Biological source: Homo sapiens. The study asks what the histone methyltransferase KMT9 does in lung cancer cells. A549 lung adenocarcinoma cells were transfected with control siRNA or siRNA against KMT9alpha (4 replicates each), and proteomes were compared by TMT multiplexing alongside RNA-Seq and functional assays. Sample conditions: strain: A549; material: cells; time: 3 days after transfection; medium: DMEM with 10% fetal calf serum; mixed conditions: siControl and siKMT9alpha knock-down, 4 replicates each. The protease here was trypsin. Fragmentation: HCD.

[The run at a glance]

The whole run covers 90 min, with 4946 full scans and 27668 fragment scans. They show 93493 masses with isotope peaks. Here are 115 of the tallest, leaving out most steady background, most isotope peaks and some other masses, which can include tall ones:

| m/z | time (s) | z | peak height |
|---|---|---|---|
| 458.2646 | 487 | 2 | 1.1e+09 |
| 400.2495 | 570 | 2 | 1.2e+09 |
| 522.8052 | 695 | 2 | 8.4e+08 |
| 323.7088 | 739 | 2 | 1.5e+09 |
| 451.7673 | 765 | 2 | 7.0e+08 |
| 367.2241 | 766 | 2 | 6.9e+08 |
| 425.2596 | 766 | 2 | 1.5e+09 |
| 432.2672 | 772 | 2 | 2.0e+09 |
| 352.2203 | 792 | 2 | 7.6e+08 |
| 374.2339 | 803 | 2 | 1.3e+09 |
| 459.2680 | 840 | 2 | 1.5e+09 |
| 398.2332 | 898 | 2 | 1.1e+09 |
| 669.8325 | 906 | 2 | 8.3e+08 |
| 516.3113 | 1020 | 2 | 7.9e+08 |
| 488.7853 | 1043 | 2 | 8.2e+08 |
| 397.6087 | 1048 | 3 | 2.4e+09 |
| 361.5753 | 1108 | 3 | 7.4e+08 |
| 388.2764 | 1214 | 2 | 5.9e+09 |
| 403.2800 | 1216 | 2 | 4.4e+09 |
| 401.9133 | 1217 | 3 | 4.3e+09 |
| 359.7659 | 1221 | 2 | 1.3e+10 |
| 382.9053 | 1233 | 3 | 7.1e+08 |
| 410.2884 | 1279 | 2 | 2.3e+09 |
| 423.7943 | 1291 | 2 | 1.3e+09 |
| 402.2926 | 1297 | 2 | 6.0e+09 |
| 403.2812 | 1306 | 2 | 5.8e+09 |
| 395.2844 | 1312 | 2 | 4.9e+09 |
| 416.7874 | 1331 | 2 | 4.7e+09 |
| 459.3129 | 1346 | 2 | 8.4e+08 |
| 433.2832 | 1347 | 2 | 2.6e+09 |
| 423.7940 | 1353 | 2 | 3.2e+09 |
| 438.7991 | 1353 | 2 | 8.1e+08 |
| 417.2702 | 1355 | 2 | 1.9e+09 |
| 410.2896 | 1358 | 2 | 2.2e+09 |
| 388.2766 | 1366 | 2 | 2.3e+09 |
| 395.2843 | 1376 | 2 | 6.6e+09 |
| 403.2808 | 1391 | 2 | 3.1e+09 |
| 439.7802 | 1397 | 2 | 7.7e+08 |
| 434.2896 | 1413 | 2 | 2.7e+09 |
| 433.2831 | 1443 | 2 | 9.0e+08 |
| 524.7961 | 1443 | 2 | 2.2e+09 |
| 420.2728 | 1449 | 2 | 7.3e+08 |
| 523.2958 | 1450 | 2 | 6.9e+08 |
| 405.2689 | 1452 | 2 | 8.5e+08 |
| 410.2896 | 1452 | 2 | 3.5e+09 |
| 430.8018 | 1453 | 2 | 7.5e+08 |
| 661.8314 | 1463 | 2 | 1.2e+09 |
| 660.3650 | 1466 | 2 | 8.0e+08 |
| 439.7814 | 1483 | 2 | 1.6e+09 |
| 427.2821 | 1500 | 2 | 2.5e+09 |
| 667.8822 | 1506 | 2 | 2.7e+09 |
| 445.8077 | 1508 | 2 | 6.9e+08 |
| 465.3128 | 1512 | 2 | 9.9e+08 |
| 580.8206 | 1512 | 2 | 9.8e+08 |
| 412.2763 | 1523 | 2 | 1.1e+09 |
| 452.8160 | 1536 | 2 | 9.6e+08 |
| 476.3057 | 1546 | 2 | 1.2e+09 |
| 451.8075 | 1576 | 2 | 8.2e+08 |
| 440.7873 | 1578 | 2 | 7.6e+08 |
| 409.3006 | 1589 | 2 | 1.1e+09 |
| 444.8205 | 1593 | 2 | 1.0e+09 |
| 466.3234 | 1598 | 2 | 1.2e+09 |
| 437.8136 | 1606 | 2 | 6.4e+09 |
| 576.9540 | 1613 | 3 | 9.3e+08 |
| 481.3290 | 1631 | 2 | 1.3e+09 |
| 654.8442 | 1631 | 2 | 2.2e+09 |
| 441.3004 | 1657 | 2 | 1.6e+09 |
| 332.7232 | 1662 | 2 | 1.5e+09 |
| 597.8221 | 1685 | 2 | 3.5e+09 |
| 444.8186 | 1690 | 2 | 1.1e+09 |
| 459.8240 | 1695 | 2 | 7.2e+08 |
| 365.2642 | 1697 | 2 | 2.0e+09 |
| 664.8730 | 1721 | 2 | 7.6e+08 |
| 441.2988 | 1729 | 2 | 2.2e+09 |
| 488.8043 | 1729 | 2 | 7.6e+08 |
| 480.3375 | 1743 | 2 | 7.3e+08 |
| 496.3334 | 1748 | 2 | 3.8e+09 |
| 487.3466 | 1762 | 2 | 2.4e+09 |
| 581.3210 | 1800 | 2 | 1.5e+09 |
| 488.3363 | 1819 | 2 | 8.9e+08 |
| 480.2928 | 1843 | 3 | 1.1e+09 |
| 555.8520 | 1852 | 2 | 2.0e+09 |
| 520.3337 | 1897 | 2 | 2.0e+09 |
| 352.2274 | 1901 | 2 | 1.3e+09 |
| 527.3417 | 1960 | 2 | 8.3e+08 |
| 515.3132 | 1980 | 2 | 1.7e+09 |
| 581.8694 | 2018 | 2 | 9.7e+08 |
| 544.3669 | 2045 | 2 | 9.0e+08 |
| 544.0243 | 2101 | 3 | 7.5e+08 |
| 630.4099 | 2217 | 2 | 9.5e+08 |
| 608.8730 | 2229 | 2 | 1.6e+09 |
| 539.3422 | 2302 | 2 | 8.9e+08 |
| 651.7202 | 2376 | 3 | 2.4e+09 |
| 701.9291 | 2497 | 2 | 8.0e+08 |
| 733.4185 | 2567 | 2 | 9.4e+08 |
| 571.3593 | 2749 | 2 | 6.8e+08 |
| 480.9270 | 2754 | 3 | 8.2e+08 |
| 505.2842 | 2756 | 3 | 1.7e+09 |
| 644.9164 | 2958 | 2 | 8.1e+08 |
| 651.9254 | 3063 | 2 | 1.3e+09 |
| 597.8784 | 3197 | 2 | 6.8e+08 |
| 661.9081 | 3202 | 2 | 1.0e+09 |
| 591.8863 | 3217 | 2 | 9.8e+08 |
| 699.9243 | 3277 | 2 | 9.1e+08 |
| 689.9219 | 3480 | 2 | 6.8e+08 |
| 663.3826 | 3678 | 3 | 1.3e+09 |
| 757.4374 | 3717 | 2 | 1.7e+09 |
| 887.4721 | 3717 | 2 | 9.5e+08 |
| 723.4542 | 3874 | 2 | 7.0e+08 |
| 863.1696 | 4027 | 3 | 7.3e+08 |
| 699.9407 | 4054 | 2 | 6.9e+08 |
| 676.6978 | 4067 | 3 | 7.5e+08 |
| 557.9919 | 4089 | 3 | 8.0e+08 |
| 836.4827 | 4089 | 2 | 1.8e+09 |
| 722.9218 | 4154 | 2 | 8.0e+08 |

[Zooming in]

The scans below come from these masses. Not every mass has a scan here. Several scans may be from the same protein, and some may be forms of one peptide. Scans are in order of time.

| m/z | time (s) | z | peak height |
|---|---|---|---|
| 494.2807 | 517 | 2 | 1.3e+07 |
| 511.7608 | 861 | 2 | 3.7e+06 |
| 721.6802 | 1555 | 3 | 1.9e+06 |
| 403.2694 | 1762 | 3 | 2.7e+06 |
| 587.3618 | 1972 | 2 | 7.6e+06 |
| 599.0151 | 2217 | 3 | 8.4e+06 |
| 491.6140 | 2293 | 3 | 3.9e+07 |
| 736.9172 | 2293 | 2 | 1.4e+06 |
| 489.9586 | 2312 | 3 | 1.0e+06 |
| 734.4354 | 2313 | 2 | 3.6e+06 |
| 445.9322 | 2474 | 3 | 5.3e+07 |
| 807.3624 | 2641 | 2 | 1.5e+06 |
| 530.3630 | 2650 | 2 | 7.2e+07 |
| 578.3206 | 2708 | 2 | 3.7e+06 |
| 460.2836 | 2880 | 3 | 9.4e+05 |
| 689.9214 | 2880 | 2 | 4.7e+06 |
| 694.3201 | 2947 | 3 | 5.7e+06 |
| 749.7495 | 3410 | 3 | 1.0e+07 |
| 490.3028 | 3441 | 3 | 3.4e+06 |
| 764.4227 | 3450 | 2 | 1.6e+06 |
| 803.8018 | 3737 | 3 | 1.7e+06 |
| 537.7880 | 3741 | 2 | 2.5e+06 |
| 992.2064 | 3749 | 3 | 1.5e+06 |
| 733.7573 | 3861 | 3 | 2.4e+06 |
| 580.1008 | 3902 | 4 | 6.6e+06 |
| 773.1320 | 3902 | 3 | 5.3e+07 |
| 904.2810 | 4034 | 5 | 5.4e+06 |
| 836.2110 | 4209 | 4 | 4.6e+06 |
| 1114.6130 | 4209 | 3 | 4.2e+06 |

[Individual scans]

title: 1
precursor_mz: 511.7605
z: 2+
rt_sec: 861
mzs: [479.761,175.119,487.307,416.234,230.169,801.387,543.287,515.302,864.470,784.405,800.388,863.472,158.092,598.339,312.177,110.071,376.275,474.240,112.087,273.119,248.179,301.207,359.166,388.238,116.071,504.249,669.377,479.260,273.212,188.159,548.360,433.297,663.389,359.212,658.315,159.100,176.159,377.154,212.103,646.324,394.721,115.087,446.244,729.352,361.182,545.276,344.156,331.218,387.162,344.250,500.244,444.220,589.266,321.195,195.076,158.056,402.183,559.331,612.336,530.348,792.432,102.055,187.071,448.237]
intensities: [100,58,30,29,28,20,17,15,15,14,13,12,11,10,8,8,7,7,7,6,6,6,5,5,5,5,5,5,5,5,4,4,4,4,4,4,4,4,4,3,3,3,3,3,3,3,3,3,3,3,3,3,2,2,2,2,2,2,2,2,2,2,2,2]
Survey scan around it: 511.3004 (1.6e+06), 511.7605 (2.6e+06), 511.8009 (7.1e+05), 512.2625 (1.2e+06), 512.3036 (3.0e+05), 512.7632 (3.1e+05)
Fragment annotation: y1 175.119 | y3 361.182 | b1 301.207 | b2 416.234 | b3 515.302 | y1-NH3 158.092 | y2-NH3 273.119 | y3-NH3 344.156 | y4-CH4SO 444.220 | y5-CH4SO 543.287 | y6-CH4SO 658.315 | b4-CH4SO 598.339 | b5-CH4SO 669.377 | b6-CH4SO 784.405 | a1 273.212 | a2 388.238 | a3 487.307 | precursor-CH4SO 2+ 479.761 | immonium R-NH3 112.087 | intact tag 230.169
Rank 1: (tmt)-ADVM(ox)ADR (90%)
Protein: NAD-dependent protein deacetylase sirtuin-3, mitochondrial (SIRT3, Q9NTG7)

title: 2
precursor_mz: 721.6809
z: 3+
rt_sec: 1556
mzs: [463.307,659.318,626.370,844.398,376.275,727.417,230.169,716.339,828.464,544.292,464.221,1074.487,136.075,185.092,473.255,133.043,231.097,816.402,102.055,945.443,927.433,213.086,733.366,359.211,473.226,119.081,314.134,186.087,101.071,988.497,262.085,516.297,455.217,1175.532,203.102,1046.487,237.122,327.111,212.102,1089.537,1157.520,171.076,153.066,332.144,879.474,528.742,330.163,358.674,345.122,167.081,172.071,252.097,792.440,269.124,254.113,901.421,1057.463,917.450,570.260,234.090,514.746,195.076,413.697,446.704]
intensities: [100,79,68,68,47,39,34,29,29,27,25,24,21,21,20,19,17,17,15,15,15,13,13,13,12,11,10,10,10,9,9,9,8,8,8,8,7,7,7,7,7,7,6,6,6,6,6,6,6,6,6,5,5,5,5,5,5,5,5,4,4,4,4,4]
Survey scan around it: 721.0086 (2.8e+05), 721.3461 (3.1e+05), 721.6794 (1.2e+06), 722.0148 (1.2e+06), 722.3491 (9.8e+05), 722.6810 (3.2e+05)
Fragment annotation: y1 376.275 | y2 463.307 | y3 626.370 | y4 727.417 | y5 828.464 | y6 988.497 | y7 1089.537 | b1 359.211 | b2 473.255 | b3 544.292 | b4 659.318 | b5 716.339 | b6 844.398 | b7 945.443 | b8 1074.487 | b9 1175.532 | b7-H2O 927.433 | b8-NH3 1057.463 | b9-H2O 1157.520 | a3 516.297 | a6 816.402 | a7 917.450 | a8 1046.487 | int TT-H2O 185.092 | int NA 186.087 | int TT 203.102 | int TE-H2O 213.086 | int TE 231.097 | int TC(cam)-CO 234.090 | int TC(cam) 262.085 | int TET-H2O 314.134 | int TET 332.144 | immonium Q 101.071 | immonium E 102.055 | immonium C(cam) 133.043 | immonium Y 136.075 | intact tag 230.169
Rank 1: (tmt)-ENADGQTETC(cam)TTYSK(tmt) (99%)
Protein: Phagosome assembly factor 1 (PHAF1, Q9BSU1)

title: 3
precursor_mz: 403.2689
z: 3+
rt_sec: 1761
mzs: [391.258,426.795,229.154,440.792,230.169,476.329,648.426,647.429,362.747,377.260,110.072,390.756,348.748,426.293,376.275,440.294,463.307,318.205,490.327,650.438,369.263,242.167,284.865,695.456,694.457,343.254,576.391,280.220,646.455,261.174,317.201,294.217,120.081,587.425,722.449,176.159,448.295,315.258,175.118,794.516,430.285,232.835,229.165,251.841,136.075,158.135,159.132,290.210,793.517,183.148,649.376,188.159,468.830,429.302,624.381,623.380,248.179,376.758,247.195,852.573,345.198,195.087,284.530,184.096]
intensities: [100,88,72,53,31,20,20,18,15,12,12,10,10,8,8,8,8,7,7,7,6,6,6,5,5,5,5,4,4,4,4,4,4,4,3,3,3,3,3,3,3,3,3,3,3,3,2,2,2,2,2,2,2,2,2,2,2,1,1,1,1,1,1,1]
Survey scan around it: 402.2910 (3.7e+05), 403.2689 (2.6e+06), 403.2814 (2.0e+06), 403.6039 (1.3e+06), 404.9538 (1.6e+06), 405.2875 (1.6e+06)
Fragment annotation: y2 229.154 | b1 587.425 | b1 2+ 294.217 | b2 2+ 362.747 | b3 2+ 391.258 | b4 2+ 440.792 | b5 2+ 490.327 | int HG 195.087 | immonium H 110.072 | intact tag 230.169
Rank 1: (tmt)-K(tmt)HGVVPL (85%)
Protein: Large ribosomal subunit protein eL21 (RPL21, P46778)

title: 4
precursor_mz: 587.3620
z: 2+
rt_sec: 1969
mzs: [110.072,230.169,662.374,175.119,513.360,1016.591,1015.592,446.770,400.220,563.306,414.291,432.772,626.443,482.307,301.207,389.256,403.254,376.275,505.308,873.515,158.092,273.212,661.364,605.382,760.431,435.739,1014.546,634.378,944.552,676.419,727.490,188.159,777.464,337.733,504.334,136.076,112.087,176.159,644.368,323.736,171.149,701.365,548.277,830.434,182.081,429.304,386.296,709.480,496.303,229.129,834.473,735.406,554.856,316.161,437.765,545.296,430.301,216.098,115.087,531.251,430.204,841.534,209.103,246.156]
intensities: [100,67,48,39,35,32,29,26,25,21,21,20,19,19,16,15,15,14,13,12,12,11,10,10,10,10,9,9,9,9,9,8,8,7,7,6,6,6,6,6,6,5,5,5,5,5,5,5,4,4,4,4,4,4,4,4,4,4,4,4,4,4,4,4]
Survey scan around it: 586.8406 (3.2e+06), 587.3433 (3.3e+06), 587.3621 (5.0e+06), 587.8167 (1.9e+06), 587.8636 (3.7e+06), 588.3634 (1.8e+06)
Fragment annotation: y1 175.119 | y2 246.156 | y5 548.277 | y6 661.364 | y7 760.431 | y8 873.515 | b1 301.207 | b2 414.291 | b3 513.360 | b4 626.443 | b5 727.490 | b6 841.534 | y1-NH3 158.092 | y2-NH3 229.129 | y3-NH3 316.161 | y4-NH3 430.204 | y5-NH3 531.251 | b5-H2O 709.480 | a1 273.212 | a2 386.296 | immonium R-NH3 112.087 | intact tag 230.169
Rank 1: (tmt)-ALVITNSAR (99%)
Protein: Multidrug resistance-associated protein 1 (ABCC1, P33527)

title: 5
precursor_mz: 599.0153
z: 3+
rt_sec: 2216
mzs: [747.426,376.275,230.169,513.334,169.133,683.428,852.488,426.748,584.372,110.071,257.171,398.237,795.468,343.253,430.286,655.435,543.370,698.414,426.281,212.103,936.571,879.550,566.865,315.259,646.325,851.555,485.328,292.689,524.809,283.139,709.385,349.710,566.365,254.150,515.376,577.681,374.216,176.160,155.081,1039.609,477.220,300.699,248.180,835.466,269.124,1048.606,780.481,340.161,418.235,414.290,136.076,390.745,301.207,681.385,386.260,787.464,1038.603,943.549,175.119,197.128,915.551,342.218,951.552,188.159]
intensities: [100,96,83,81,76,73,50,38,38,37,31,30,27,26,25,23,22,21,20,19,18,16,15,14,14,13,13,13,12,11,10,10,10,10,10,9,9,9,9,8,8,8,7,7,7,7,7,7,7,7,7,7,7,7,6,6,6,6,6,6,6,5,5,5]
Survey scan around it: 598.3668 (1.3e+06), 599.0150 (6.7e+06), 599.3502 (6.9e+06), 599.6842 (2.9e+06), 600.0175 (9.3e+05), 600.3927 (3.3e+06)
Fragment annotation: y1 376.275 | y2 513.334 | y2 2+ 257.171 | y3 584.372 | y3 2+ 292.689 | y4 698.414 | y4 2+ 349.710 | y5 795.468 | y5 2+ 398.237 | y6 852.488 | y6 2+ 426.748 | y7 951.552 | y8 1048.606 | y8 2+ 524.809 | b1 343.253 | b2 430.286 | b3 543.370 | b5 747.426 | b7 943.549 | y3-H2O 566.365 | y4-NH3 681.385 | y6-NH3 835.466 | y6-NH3 2+ 418.235 | b5-CH4SO 683.428 | b6-CH4SO 780.481 | b7-CH4SO 879.550 | b8-CH4SO 936.571 | a1 315.259 | a3 515.376 | a7 915.551 | precursor-CH4SO 3+ 577.681 | int GP 155.081 | int PV-CO 169.133 | int PV 197.128 | int PN 212.103 | int PVG 254.150 | int GPN 269.124 | int PNA 283.139 | int GPNA 340.161 | immonium H 110.071 | intact tag 230.169
Rank 1: (tmt)-ISLGM(ox)PVGPNAHK(tmt) (99%)
Protein: Splicing factor 3B subunit 2 (SF3B2, Q13435)

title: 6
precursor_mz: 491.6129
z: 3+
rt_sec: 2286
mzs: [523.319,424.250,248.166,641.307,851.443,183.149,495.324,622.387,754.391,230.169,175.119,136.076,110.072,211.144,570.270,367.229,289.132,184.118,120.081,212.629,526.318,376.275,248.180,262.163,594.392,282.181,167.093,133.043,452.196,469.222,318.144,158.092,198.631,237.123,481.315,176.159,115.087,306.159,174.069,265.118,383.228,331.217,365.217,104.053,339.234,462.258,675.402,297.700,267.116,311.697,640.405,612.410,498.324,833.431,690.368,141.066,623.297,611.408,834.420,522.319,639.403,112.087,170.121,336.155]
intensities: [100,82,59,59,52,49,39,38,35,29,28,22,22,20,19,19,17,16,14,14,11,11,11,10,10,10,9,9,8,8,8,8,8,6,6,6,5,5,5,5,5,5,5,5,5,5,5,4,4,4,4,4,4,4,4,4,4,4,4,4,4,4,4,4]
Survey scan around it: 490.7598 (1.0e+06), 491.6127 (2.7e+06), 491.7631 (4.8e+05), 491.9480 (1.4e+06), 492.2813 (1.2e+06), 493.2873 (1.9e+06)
Fragment annotation: y1 175.119 | y2 306.159 | y3 469.222 | y4 570.270 | y5 641.307 | y6 754.391 | y7 851.443 | b1 367.229 | b1 2+ 184.118 | b2 424.250 | b2 2+ 212.629 | b3 523.319 | b3 2+ 262.163 | b4 622.387 | b4 2+ 311.697 | y1-NH3 158.092 | y2-NH3 289.132 | y3-NH3 452.196 | y5-H2O 623.297 | y7-H2O 833.431 | y7-NH3 834.420 | a1 339.234 | a3 495.324 | a4 594.392 | int PL-CO 183.149 | int PL 211.144 | int TY-CO 237.123 | int TY 265.118 | int PLA 282.181 | int ATY-H2O 318.144 | int ATY 336.155 | int PLAT 383.228 | immonium M 104.053 | immonium H 110.072 | immonium R-NH3 112.087 | immonium Y 136.076 | intact tag 230.169
Rank 1: (tmt)-HGVVPLATYMR (99%)
Protein: Large ribosomal subunit protein eL21 (RPL21, P46778)

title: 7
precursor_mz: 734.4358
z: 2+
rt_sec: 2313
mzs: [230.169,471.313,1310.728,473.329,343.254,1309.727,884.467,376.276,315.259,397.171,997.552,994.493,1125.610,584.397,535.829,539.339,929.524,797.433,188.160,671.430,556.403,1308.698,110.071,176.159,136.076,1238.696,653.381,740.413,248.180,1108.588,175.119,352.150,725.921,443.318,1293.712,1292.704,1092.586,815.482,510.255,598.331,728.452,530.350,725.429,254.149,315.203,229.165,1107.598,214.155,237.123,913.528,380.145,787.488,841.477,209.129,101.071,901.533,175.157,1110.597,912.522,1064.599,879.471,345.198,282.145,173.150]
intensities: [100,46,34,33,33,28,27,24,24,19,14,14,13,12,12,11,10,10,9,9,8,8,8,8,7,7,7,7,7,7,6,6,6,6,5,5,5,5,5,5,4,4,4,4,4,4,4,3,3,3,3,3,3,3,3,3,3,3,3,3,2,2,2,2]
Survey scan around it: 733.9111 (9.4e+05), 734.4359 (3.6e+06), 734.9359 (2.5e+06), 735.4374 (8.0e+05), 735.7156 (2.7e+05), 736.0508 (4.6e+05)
Fragment annotation: y1 376.276 | y2 539.339 | y3 653.381 | y4 740.413 | y5 797.433 | y6 884.467 | y7 997.552 | y8 1125.610 | b1 343.254 | b2 471.313 | b3 584.397 | b4 671.430 | b5 728.452 | b6 815.482 | b7 929.524 | b8 1092.586 | y8-H2O 1107.598 | y8-NH3 1108.588 | a1 315.259 | a2 443.318 | a3 556.403 | a6 787.488 | a7 901.533 | a8 1064.599 | precursor-H2O 2+ 725.429 | precursor-NH3 2+ 725.921 | immonium Q 101.071 | immonium Y 136.076 | intact tag 230.169
Rank 1: (tmt)-IQISGSNYK(tmt) (99%)
Protein: E3 ubiquitin-protein ligase XIAP (XIAP, P98170)

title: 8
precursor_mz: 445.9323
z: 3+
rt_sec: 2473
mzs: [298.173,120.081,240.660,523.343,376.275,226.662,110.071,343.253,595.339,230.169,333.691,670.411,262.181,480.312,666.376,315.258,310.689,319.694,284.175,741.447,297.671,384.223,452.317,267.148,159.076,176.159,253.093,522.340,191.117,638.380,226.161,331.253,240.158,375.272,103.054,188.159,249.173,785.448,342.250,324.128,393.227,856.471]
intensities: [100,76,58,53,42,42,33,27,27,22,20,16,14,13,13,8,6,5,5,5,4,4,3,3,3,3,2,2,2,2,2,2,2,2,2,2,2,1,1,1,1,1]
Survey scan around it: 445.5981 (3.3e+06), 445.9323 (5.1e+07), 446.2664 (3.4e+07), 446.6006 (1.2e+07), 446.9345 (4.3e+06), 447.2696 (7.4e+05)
Fragment annotation: y1 376.275 | y2 523.343 | y3 670.411 | y4 741.447 | y5 856.471 | b1 343.253 | b2 480.312 | b2 2+ 240.660 | b3 595.339 | b3 2+ 298.173 | b4 666.376 | b4 2+ 333.691 | a1 315.258 | a2 452.317 | a4 638.380 | int HD 253.093 | int HDA 324.128 | immonium H 110.071 | immonium F 120.081 | intact tag 230.169
Rank 1: (tmt)-LHDAFFK(tmt) (99%)
Protein: Splicing factor 3B subunit 2 (SF3B2, Q13435)

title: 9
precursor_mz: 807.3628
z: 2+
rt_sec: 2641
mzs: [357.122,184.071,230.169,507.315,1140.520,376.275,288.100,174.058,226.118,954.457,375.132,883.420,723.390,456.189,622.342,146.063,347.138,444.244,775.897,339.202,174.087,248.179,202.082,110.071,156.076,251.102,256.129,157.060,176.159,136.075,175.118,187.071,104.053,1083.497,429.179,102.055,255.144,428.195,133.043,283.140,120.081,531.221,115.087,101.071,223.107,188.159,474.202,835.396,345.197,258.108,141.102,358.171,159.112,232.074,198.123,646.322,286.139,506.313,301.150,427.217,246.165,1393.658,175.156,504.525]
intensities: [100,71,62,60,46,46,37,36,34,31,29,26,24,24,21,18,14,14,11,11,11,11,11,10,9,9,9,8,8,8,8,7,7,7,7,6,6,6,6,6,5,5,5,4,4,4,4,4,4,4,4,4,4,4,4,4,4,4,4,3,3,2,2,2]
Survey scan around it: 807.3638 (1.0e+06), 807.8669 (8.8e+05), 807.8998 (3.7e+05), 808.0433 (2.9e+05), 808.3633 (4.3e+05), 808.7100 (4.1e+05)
Fragment annotation: y1 376.275 | y2 507.315 | y3 622.342 | y4 723.390 | y5 883.420 | y6 954.457 | y7 1083.497 | y8 1140.520 | b1 174.058 | b2 288.100 | b3 375.132 | b4 474.202 | b5 531.221 | b3-H2O 357.122 | b4-H2O 456.189 | a1 146.063 | a3 347.138 | int NS-CO 174.087 | int NS-H2O 184.071 | int GE 187.071 | int NS 202.082 | int AC(cam) 232.074 | int GEA 258.108 | int NSV-H2O 283.140 | int VGE 286.139 | int NSV 301.150 | int NSVG 358.171 | immonium E 102.055 | immonium M 104.053 | immonium C(cam) 133.043 | intact tag 230.169
Rank 1: (ac)-MNSVGEAC(cam)TDMK(tmt) (99%)
Protein: TP53-regulated inhibitor of apoptosis 1 (TRIAP1, O43715)

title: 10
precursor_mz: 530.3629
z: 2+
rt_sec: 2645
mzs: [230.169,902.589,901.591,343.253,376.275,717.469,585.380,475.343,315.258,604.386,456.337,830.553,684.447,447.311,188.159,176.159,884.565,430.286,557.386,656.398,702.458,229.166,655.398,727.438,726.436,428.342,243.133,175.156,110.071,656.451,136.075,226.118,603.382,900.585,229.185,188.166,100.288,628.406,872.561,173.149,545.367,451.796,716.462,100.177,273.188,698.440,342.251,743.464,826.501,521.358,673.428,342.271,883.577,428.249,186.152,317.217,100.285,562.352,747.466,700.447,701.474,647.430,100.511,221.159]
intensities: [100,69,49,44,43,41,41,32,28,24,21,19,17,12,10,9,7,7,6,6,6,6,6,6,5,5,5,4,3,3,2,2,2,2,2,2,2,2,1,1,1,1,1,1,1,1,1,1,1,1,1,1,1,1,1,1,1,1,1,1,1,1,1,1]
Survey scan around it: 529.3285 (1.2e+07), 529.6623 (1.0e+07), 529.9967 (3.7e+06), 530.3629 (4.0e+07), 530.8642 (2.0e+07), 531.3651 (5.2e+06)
Fragment annotation: none
Rank 1: no peptide assigned

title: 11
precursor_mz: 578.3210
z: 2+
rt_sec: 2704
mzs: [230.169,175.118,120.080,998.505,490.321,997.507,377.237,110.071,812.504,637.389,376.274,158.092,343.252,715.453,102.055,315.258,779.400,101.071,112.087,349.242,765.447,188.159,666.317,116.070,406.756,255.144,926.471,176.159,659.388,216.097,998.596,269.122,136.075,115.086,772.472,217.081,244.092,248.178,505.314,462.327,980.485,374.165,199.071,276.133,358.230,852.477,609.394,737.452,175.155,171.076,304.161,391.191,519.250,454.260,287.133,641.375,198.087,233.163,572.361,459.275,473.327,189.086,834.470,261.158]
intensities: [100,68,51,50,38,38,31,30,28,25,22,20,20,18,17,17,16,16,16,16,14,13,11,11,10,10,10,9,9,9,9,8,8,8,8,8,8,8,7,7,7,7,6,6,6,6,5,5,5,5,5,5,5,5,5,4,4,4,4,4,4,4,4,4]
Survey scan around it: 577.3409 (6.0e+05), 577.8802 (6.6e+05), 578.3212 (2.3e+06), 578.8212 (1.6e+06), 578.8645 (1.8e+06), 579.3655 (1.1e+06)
Fragment annotation: y1 175.118 | y2 304.161 | y3 391.191 | y4 519.250 | y5 666.317 | y6 779.400 | b1 377.237 | b2 490.321 | b3 637.389 | b4 765.447 | b5 852.477 | y1-NH3 158.092 | y2-NH3 287.133 | y3-NH3 374.165 | b5-H2O 834.470 | a1 349.242 | a2 462.327 | a3 609.394 | a4 737.452 | immonium Q 101.071 | immonium E 102.055 | immonium R-NH3 112.087 | immonium F 120.080 | intact tag 230.169
Rank 1: (tmt)-FIFQSER (99%)
Protein: Integrator complex subunit 5 (INTS5, Q6P9B9)

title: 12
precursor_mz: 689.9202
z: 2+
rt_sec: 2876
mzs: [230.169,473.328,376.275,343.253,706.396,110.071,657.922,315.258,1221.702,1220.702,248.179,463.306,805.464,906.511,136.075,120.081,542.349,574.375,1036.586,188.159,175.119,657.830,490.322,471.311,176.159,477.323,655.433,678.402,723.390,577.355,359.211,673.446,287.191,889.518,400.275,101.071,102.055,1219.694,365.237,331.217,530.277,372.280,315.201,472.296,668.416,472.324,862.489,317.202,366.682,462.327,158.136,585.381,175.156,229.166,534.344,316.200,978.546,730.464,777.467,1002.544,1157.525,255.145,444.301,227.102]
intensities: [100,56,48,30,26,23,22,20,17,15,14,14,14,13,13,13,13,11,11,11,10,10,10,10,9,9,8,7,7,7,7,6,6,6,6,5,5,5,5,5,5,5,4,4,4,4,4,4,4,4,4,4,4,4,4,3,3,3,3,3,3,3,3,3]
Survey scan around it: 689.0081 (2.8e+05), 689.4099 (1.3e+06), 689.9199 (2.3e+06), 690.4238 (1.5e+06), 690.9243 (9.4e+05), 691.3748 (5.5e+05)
Fragment annotation: y1 376.275 | y2 473.328 | y3 574.375 | y4 673.446 | y6 889.518 | y7 1036.586 | b1 343.253 | b2 490.322 | b3 577.355 | b4 706.396 | b5 805.464 | b6 906.511 | y4-H2O 655.433 | a1 315.258 | a2 462.327 | a4 678.402 | a5 777.467 | immonium E 102.055 | immonium F 120.081 | intact tag 230.169
Rank 1: (tmt)-IFSEVTPK(tmt) (99%)
Protein: NAD-dependent protein deacetylase sirtuin-2 (SIRT2, Q8IXJ6)

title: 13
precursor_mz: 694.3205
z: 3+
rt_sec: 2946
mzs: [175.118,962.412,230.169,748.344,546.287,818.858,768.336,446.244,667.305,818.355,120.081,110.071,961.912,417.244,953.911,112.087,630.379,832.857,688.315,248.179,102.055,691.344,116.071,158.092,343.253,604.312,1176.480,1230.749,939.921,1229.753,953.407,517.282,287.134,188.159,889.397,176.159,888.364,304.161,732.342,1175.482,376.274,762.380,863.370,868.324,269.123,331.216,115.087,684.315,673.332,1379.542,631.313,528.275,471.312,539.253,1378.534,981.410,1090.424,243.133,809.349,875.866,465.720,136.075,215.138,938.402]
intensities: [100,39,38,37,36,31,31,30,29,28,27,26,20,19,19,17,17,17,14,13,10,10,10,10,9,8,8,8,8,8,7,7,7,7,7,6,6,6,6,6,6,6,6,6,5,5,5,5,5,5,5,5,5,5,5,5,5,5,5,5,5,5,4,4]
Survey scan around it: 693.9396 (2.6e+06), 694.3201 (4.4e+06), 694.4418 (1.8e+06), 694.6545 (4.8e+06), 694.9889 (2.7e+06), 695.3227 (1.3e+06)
Fragment annotation: y1 175.118 | y2 304.161 | y3 417.244 | y4 546.287 | y6 748.344 | y15 2+ 818.355 | y16 2+ 875.866 | b1 331.216 | b2 446.244 | b3 517.282 | b4 604.312 | b5 691.344 | b6 762.380 | y1-NH3 158.092 | y2-NH3 287.134 | y4-H2O 528.275 | y7-NH3 868.324 | y8-NH3 981.410 | y15-H2O 2+ 809.349 | b5-H2O 673.332 | precursor-H2O 3+ 688.315 | int EL-CO 215.138 | int EL 243.133 | immonium E 102.055 | immonium R-NH3 112.087 | immonium F 120.081 | intact tag 230.169 | y15 2+ isotope 818.858
Rank 1: (tmt)-TDASSASSFLDSDELER plus a sodium ion in place of a proton (+21.982 Da), site not determined (90%)
Protein: RNA-binding protein 39 (RBM39, Q14498)

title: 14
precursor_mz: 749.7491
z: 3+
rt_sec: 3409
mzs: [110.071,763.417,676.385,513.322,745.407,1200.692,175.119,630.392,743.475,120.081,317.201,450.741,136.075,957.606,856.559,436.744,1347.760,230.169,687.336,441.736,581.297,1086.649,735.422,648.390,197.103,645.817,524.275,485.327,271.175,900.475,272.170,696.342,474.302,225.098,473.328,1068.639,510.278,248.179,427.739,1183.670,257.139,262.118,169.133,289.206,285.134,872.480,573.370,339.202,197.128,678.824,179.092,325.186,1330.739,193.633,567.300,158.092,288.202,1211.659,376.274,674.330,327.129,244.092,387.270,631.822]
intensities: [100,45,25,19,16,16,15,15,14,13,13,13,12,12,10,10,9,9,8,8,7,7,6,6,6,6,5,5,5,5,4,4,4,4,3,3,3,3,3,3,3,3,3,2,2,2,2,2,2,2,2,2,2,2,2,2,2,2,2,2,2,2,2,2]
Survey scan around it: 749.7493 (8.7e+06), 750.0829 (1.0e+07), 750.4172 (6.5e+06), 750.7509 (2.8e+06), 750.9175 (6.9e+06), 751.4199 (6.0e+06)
Fragment annotation: y1 175.119 | y2 288.202 | y3 387.270 | y4 474.302 | y5 573.370 | y6 630.392 | y7 743.475 | y8 856.559 | y9 957.606 | y10 1086.649 | y11 1200.692 | y12 1347.760 | b1 317.201 | b3 513.322 | b4 676.385 | b5 763.417 | b6 900.475 | b6 2+ 450.741 | b7 2+ 524.275 | b8 2+ 581.297 | b9 2+ 645.817 | b10 2+ 696.342 | y1-NH3 158.092 | y2-NH3 271.175 | y10-H2O 1068.639 | y11-NH3 1183.670 | y12-NH3 1330.739 | b5-H2O 745.407 | b6-H2O 2+ 441.736 | b10-H2O 2+ 687.336 | a1 289.206 | a3 485.327 | a4 648.390 | a5 735.422 | a6 872.480 | int PV-CO 169.133 | int SH-CO 197.103 | int PV 197.128 | int SH 225.098 | int NE 244.092 | int HF-CO 257.139 | int FN 262.118 | int HF 285.134 | immonium H 110.071 | immonium F 120.081 | immonium Y 136.075 | intact tag 230.169
Rank 1: (tmt)-SPVYSHFNETLLGVSVIR (99%)
Protein: Multidrug resistance-associated protein 1 (ABCC1, P33527)

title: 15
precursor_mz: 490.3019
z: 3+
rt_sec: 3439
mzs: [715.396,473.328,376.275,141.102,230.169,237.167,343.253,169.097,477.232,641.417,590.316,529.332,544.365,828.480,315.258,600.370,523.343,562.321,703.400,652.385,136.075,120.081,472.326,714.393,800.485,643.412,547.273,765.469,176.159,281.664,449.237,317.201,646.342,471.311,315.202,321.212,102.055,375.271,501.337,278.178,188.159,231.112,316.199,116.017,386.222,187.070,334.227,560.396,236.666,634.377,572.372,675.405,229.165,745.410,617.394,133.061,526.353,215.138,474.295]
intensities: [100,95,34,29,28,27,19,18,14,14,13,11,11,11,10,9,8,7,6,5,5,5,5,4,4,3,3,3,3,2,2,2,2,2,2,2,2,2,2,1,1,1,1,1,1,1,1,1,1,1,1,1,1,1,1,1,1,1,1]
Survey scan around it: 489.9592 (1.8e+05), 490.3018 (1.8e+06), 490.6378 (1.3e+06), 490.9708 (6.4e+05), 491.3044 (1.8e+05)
Fragment annotation: y1 376.275 | y2 473.328 | y2 2+ 237.167 | y3 544.365 | y4 641.417 | y4 2+ 321.212 | b1 343.253 | b2 529.332 | b3 600.370 | b4 715.396 | b5 828.480 | y3-H2O 526.353 | a1 315.258 | a2 501.337 | a3 572.372 | a5 800.485 | int PA-CO 141.102 | int PA 169.097 | int AD 187.070 | intact tag 230.169
Rank 1: (tmt)-IWADIPAPK(tmt) (99%)
Protein: Alpha-aminoadipic semialdehyde dehydrogenase (ALDH7A1, P49419)

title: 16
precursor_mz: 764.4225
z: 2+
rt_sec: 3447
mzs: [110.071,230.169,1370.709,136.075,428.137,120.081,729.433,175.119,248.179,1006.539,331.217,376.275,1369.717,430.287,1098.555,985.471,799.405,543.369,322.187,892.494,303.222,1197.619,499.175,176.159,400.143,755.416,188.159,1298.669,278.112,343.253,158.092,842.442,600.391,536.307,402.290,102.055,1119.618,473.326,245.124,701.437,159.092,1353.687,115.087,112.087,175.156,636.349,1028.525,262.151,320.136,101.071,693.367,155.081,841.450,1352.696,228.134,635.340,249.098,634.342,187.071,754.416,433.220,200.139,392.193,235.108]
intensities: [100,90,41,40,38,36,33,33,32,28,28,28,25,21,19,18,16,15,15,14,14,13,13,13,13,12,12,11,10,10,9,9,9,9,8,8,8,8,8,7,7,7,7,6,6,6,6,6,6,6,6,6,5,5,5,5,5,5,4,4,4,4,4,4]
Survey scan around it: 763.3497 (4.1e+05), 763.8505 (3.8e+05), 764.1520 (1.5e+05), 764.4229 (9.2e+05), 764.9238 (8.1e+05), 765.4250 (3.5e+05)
Fragment annotation: y1 175.119 | y2 262.151 | y5 636.349 | y6 799.405 | y8 985.471 | y9 1098.555 | y10 1197.619 | b1 331.217 | b2 430.287 | b3 543.369 | b4 600.391 | b5 729.433 | b6 892.494 | b7 1006.539 | b8 1119.618 | y1-NH3 158.092 | y2-NH3 245.124 | y3-NH3 392.193 | a1 303.222 | a2 402.290 | a5 701.437 | precursor-H2O 2+ 755.416 | immonium E 102.055 | immonium R-NH3 112.087 | immonium F 120.081 | immonium Y 136.075 | intact tag 230.169
Rank 1: (tmt)-TVLGEYNLFSR (99%)
Protein: Protein TASOR (TASOR, Q9UK61)

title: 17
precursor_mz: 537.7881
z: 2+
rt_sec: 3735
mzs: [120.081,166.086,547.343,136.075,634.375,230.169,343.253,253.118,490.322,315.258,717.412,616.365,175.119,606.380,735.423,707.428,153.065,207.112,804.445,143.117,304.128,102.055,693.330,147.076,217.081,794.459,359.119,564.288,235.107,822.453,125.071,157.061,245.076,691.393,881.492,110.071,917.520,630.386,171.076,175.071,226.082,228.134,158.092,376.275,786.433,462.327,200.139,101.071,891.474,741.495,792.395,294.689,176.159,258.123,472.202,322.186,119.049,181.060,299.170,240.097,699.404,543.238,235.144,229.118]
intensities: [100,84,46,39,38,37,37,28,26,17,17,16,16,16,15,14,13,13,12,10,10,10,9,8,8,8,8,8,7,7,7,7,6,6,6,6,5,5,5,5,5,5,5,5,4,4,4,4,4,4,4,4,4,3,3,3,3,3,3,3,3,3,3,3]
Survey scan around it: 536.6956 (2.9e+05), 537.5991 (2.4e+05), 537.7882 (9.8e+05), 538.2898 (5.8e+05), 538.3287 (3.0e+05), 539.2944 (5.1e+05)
Fragment annotation: none
Rank 1: no peptide assigned

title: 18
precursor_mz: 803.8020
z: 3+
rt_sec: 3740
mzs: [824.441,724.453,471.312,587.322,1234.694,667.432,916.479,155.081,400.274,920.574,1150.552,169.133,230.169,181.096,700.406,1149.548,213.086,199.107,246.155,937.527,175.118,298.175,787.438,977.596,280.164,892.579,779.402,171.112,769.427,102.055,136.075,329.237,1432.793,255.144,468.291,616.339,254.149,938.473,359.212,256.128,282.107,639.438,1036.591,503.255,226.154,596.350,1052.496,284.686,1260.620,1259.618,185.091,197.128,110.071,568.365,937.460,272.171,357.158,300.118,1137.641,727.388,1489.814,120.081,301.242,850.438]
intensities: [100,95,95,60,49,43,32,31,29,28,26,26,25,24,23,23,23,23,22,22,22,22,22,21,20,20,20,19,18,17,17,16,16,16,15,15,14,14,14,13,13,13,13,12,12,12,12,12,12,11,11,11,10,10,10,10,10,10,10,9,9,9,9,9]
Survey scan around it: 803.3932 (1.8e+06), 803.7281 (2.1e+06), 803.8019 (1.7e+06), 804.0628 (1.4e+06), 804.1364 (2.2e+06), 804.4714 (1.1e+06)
Fragment annotation: y1 175.118 | y2 272.171 | y4 468.291 | y6 596.350 | y7 727.388 | y8 824.441 | y9 937.527 | y10 1036.591 | y11 1137.641 | y12 1234.694 | y14 1432.793 | y15 1489.814 | b1 329.237 | b2 400.274 | b3 471.312 | b4 568.365 | b5 667.432 | b6 724.453 | b8 920.574 | b9 977.596 | y2-NH3 255.144 | a1 301.242 | a5 639.438 | a8 892.579 | int GP 155.081 | int PV-CO 169.133 | int PT-CO 171.112 | int PT-H2O 181.096 | int PV 197.128 | int PT 199.107 | int PVG 254.149 | int GPT 256.128 | int PTV-H2O 280.164 | int PTV 298.175 | int PMGA 357.158 | intact tag 230.169
Rank 1: (tmt)-VAAPVGPVGPTPTVLPMGAPVPR (99%)
Protein: Splicing factor 3B subunit 2 (SF3B2, Q13435)

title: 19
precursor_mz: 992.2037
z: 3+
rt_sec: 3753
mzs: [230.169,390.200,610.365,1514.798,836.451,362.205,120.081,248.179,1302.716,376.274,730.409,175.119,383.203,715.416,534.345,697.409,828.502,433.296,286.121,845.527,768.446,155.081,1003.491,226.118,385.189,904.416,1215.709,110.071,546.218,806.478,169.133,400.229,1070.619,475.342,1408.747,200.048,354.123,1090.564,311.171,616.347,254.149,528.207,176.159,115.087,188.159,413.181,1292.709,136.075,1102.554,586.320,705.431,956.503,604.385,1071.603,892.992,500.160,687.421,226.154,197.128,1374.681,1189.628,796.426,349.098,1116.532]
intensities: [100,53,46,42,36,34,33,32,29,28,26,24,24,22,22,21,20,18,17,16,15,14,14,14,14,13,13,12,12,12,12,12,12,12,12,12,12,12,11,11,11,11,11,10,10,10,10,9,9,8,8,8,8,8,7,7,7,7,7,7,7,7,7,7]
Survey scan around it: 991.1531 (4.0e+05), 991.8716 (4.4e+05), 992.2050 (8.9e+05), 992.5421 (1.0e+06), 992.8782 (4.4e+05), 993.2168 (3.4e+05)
Fragment annotation: y1 175.119 | y3 400.229 | y5 610.365 | y7 796.426 | y9 1090.564 | y10 1189.628 | y11 1302.716 | y13 1514.798 | y21 2+ 1292.709 | b1 390.200 | b3 586.320 | b6 904.416 | b7 1003.491 | b8 1102.554 | b9 2+ 730.409 | b11 2+ 836.451 | b12 2+ 892.992 | y3-NH3 383.203 | a1 362.205 | int PV-CO 169.133 | int PV 197.128 | int PQ 226.118 | immonium F 120.081 | intact tag 230.169
Rank 1: (tmt)-C(cam)PVC(cam)TGVVK(tmt)PDIVFFGEPLPQR isolated at M+1 (90%)
Protein: NAD-dependent protein deacetylase sirtuin-3, mitochondrial (SIRT3, Q9NTG7)

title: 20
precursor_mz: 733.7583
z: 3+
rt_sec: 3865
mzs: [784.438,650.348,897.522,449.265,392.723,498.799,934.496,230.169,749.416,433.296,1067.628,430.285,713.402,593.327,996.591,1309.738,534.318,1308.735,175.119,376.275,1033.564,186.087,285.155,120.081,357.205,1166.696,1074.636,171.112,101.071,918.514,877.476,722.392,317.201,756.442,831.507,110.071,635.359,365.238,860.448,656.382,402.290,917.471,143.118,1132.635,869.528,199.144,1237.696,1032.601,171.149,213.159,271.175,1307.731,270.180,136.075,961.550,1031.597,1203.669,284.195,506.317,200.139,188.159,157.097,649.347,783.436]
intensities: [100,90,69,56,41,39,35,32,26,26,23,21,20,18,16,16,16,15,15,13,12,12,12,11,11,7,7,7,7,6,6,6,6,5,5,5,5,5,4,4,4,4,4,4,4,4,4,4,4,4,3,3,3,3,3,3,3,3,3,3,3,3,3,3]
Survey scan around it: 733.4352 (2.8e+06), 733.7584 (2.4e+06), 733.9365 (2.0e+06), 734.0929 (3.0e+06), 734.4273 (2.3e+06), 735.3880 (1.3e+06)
Fragment annotation: y1 376.275 | y2 433.296 | y3 593.327 | y4 650.348 | y5 749.416 | y6 877.476 | y7 934.496 | y8 1033.564 | y9 1132.635 | y10 1203.669 | b1 317.201 | b2 430.285 | b4 656.382 | b5 713.402 | b6 784.438 | b7 897.522 | b8 996.591 | b9 1067.628 | b10 1166.696 | y6-NH3 860.448 | y7-NH3 917.471 | a2 402.290 | a6 756.442 | a7 869.528 | int VA-CO 143.118 | int VG 157.097 | int VA 171.112 | int VV-CO 171.149 | int GQ 186.087 | int VV 199.144 | int LV 213.159 | int VAV 270.180 | int ALV 284.195 | int VGQ 285.155 | immonium Q 101.071 | intact tag 230.169
Rank 1: (tmt)-SIPEGALVAVVGQVGC(cam)GK(tmt) (99%)
Protein: Multidrug resistance-associated protein 1 (ABCC1, P33527)

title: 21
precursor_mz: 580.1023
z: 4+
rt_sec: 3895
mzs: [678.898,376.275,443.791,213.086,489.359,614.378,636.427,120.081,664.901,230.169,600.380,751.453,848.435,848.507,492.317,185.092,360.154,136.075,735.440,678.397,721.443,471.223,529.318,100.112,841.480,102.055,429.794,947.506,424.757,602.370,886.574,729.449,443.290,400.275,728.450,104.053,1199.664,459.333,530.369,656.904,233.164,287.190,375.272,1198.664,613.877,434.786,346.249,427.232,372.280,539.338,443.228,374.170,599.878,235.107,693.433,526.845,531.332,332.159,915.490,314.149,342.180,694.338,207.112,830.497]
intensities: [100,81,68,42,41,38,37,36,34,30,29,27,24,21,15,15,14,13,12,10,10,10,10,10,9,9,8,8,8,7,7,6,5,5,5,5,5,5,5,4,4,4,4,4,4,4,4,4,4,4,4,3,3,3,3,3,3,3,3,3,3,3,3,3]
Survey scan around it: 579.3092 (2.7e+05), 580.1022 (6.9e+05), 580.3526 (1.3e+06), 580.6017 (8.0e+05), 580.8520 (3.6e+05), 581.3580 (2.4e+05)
Fragment annotation: y1 376.275 | y2 489.359 | y3 636.427 | y4 751.453 | y5 848.507 | y5 2+ 424.757 | b1 287.190 | b2 400.275 | b3 529.318 | b4 886.574 | b4 2+ 443.791 | b5 2+ 492.317 | b7 2+ 614.378 | b8 2+ 678.898 | b9 2+ 735.440 | b11 2+ 841.480 | y5-H2O 830.497 | b4-H2O 2+ 434.786 | a2 372.280 | int PD-CO 185.092 | int PD 213.086 | int PPF 342.180 | int PDF 360.154 | int PFE 374.170 | int PPFE 471.223 | immonium E 102.055 | immonium F 120.081 | intact tag 230.169
Rank 1: (tmt)-GIEK(tmt)PPFELPDFIK(tmt) (99%)
Protein: Splicing factor 3B subunit 2 (SF3B2, Q13435)

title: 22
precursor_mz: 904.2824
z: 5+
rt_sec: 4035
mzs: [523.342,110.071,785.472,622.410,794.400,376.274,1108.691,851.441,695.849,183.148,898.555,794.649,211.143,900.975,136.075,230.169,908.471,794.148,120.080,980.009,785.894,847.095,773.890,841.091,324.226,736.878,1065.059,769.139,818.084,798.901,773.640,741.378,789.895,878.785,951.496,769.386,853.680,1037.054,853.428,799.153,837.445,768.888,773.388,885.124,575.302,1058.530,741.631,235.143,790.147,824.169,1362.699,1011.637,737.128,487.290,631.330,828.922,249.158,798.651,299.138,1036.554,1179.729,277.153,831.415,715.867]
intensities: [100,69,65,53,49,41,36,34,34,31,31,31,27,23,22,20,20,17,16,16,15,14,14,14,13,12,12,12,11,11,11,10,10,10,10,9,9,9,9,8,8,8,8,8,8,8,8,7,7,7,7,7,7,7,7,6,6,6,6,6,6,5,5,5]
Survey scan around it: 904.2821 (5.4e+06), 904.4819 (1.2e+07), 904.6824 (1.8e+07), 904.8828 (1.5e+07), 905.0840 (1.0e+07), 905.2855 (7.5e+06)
Fragment annotation: y1 376.274 | y2 523.342 | y3 622.410 | y4 785.472 | y5 898.555 | y6 1011.637 | y7 1108.691 | y8 1179.729 | b3 575.302 | b9 2+ 631.330 | b10 2+ 695.849 | b13 2+ 851.441 | b14 2+ 900.975 | b15 2+ 951.496 | b16 2+ 980.009 | b17 2+ 1036.554 | b18 2+ 1065.059 | b20 3+ 794.400 | b21 3+ 818.084 | b22 3+ 847.095 | b24 3+ 908.471 | b12-H2O 2+ 785.894 | int PI-CO 183.148 | int PI 211.143 | int LY-CO 249.158 | int LY 277.153 | int PIL 324.226 | int PILY 487.290 | immonium H 110.071 | immonium F 120.080 | immonium Y 136.075 | intact tag 230.169 | b17 2+ isotope 1037.054
Rank 1: (tmt)-VMDRPGNYVEPTIVTGLGHDASIAHTETFAPILYVFK(tmt) (99%)
Protein: Alpha-aminoadipic semialdehyde dehydrogenase (ALDH7A1, P49419)

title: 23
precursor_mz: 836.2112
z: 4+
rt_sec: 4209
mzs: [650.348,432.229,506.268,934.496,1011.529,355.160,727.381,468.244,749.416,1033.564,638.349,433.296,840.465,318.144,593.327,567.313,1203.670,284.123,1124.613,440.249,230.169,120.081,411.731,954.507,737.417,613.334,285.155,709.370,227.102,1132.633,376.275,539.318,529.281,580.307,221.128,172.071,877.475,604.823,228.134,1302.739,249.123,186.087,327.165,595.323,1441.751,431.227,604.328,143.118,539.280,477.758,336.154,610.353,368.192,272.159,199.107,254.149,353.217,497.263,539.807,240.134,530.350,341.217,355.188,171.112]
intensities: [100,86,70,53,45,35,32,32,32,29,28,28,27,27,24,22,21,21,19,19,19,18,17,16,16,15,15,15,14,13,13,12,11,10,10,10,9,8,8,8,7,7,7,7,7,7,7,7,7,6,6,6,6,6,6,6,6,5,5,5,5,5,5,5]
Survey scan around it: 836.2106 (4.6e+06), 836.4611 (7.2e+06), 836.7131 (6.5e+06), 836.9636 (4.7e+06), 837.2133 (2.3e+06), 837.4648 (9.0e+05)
Relative to scan 20, the neutral mass is about 1142.56 Da heavier. The peaks in common include that scan's y3, y4, y5, y6, y7, y8, y9 and y10.
Fragment annotation: y1 376.275 | y2 433.296 | y3 593.327 | y4 650.348 | y5 749.416 | y6 877.475 | y7 934.496 | y8 1033.564 | y9 1132.633 | y10 1203.670 | y11 1302.739 | b2 432.229 | b3 529.281 | b5 727.381 | b6 840.465 | b7 954.507 | b8 1011.529 | b9 1124.613 | b5-H2O 709.370 | b12-H2O 1441.751 | int GI-CO 143.118 | int GI 171.112 | int NG 172.071 | int GQ 186.087 | int PT 199.107 | int TF-CO 221.128 | int PE 227.102 | int LN 228.134 | int TF 249.123 | int GIT-H2O 254.149 | int GIT 272.159 | int PEG 284.123 | int LNG 285.155 | int TFS-H2O 318.144 | int TFS 336.154 | int GALV 341.217 | int PEGA 355.160 | int PEGAL 468.244 | int PEGALV 567.313 | int PPTLNG 580.307 | immonium F 120.081 | intact tag 230.169
Rank 1: (tmt)-SDPPTLNGITFSIPEGALVAVVGQVGC(cam)GK(tmt) (99%)
Protein: Multidrug resistance-associated protein 1 (ABCC1, P33527)

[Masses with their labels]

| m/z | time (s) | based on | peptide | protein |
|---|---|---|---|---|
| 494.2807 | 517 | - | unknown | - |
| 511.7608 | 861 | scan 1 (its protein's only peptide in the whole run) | (tmt)-ADVM(ox)ADR | SIRT3 (rests on one peptide) |
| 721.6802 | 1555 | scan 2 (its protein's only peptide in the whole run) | (tmt)-ENADGQTETC(cam)TTYSK(tmt) | PHAF1 (rests on one peptide) |
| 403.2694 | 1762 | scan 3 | (tmt)-K(tmt)HGVVPL | RPL21 |
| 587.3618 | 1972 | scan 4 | (tmt)-ALVITNSAR | ABCC1 |
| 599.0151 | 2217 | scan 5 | (tmt)-ISLGM(ox)PVGPNAHK(tmt) | SF3B2 |
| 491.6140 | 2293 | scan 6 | (tmt)-HGVVPLATYMR | RPL21 |
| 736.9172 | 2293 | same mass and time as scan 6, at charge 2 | (tmt)-HGVVPLATYMR | RPL21 |
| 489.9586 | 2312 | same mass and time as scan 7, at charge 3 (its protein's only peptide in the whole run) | (tmt)-IQISGSNYK(tmt) | XIAP (rests on one peptide) |
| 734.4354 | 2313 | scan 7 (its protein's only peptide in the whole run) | (tmt)-IQISGSNYK(tmt) | XIAP (rests on one peptide) |
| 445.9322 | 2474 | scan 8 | (tmt)-LHDAFFK(tmt) | SF3B2 |
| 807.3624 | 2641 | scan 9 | (ac)-MNSVGEAC(cam)TDMK(tmt) | TRIAP1 |
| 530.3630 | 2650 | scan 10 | unknown | - |
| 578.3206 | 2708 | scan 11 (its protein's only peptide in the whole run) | (tmt)-FIFQSER | INTS5 (rests on one peptide) |
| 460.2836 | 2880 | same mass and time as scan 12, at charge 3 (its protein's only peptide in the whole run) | (tmt)-IFSEVTPK(tmt) | SIRT2 (rests on one peptide) |
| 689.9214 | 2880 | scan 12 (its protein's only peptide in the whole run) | (tmt)-IFSEVTPK(tmt) | SIRT2 (rests on one peptide) |
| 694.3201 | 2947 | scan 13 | (tmt)-TDASSASSFLDSDELER, carrying a sodium ion in place of a proton (+21.982 Da) at an undetermined site | RBM39 |
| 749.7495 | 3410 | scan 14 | (tmt)-SPVYSHFNETLLGVSVIR | ABCC1 |
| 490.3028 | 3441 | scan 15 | (tmt)-IWADIPAPK(tmt) | ALDH7A1 |
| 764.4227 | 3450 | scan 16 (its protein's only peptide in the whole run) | (tmt)-TVLGEYNLFSR | TASOR (rests on one peptide) |
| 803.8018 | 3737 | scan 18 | (tmt)-VAAPVGPVGPTPTVLPMGAPVPR | SF3B2 |
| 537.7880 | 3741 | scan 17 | unknown | - |
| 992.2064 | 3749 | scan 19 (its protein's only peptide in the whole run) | (tmt)-C(cam)PVC(cam)TGVVK(tmt)PDIVFFGEPLPQR isolated at M+1 | SIRT3 (rests on one peptide) |
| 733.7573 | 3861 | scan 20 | (tmt)-SIPEGALVAVVGQVGC(cam)GK(tmt) | ABCC1 |
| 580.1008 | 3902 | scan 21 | (tmt)-GIEK(tmt)PPFELPDFIK(tmt) | SF3B2 |
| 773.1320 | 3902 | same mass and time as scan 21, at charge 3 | (tmt)-GIEK(tmt)PPFELPDFIK(tmt) | SF3B2 |
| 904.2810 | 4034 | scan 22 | (tmt)-VMDRPGNYVEPTIVTGLGHDASIAHTETFAPILYVFK(tmt) | ALDH7A1 |
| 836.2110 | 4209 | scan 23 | (tmt)-SDPPTLNGITFSIPEGALVAVVGQVGC(cam)GK(tmt) | ABCC1 |
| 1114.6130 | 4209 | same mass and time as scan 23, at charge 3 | (tmt)-SDPPTLNGITFSIPEGALVAVVGQVGC(cam)GK(tmt) | ABCC1 |

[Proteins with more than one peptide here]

- Scans 1 and 19: 2 peptides of NAD-dependent protein deacetylase sirtuin-3, mitochondrial (SIRT3, Q9NTG7). These scans cover residues 270-276 and 280-301 of its 399 residues.
- Scans 3 and 6: 2 peptides of Large ribosomal subunit protein eL21 (RPL21, P46778). These scans cover residues 21-32 of its 160 residues.
- Scans 4, 14, 20 and 23: 4 peptides of Multidrug resistance-associated protein 1 (ABCC1, P33527). These scans cover residues 407-415, 656-684 and 1149-1166 of its 1531 residues.
- Scans 5, 8, 18 and 21: 4 peptides of Splicing factor 3B subunit 2 (SF3B2, Q13435). These scans cover residues 223-245, 516-529, 571-577 and 615-627 of its 895 residues.
- Scans 15 and 22: 2 peptides of Alpha-aminoadipic semialdehyde dehydrogenase (ALDH7A1, P49419). These scans cover residues 101-109 and 401-437 of its 539 residues.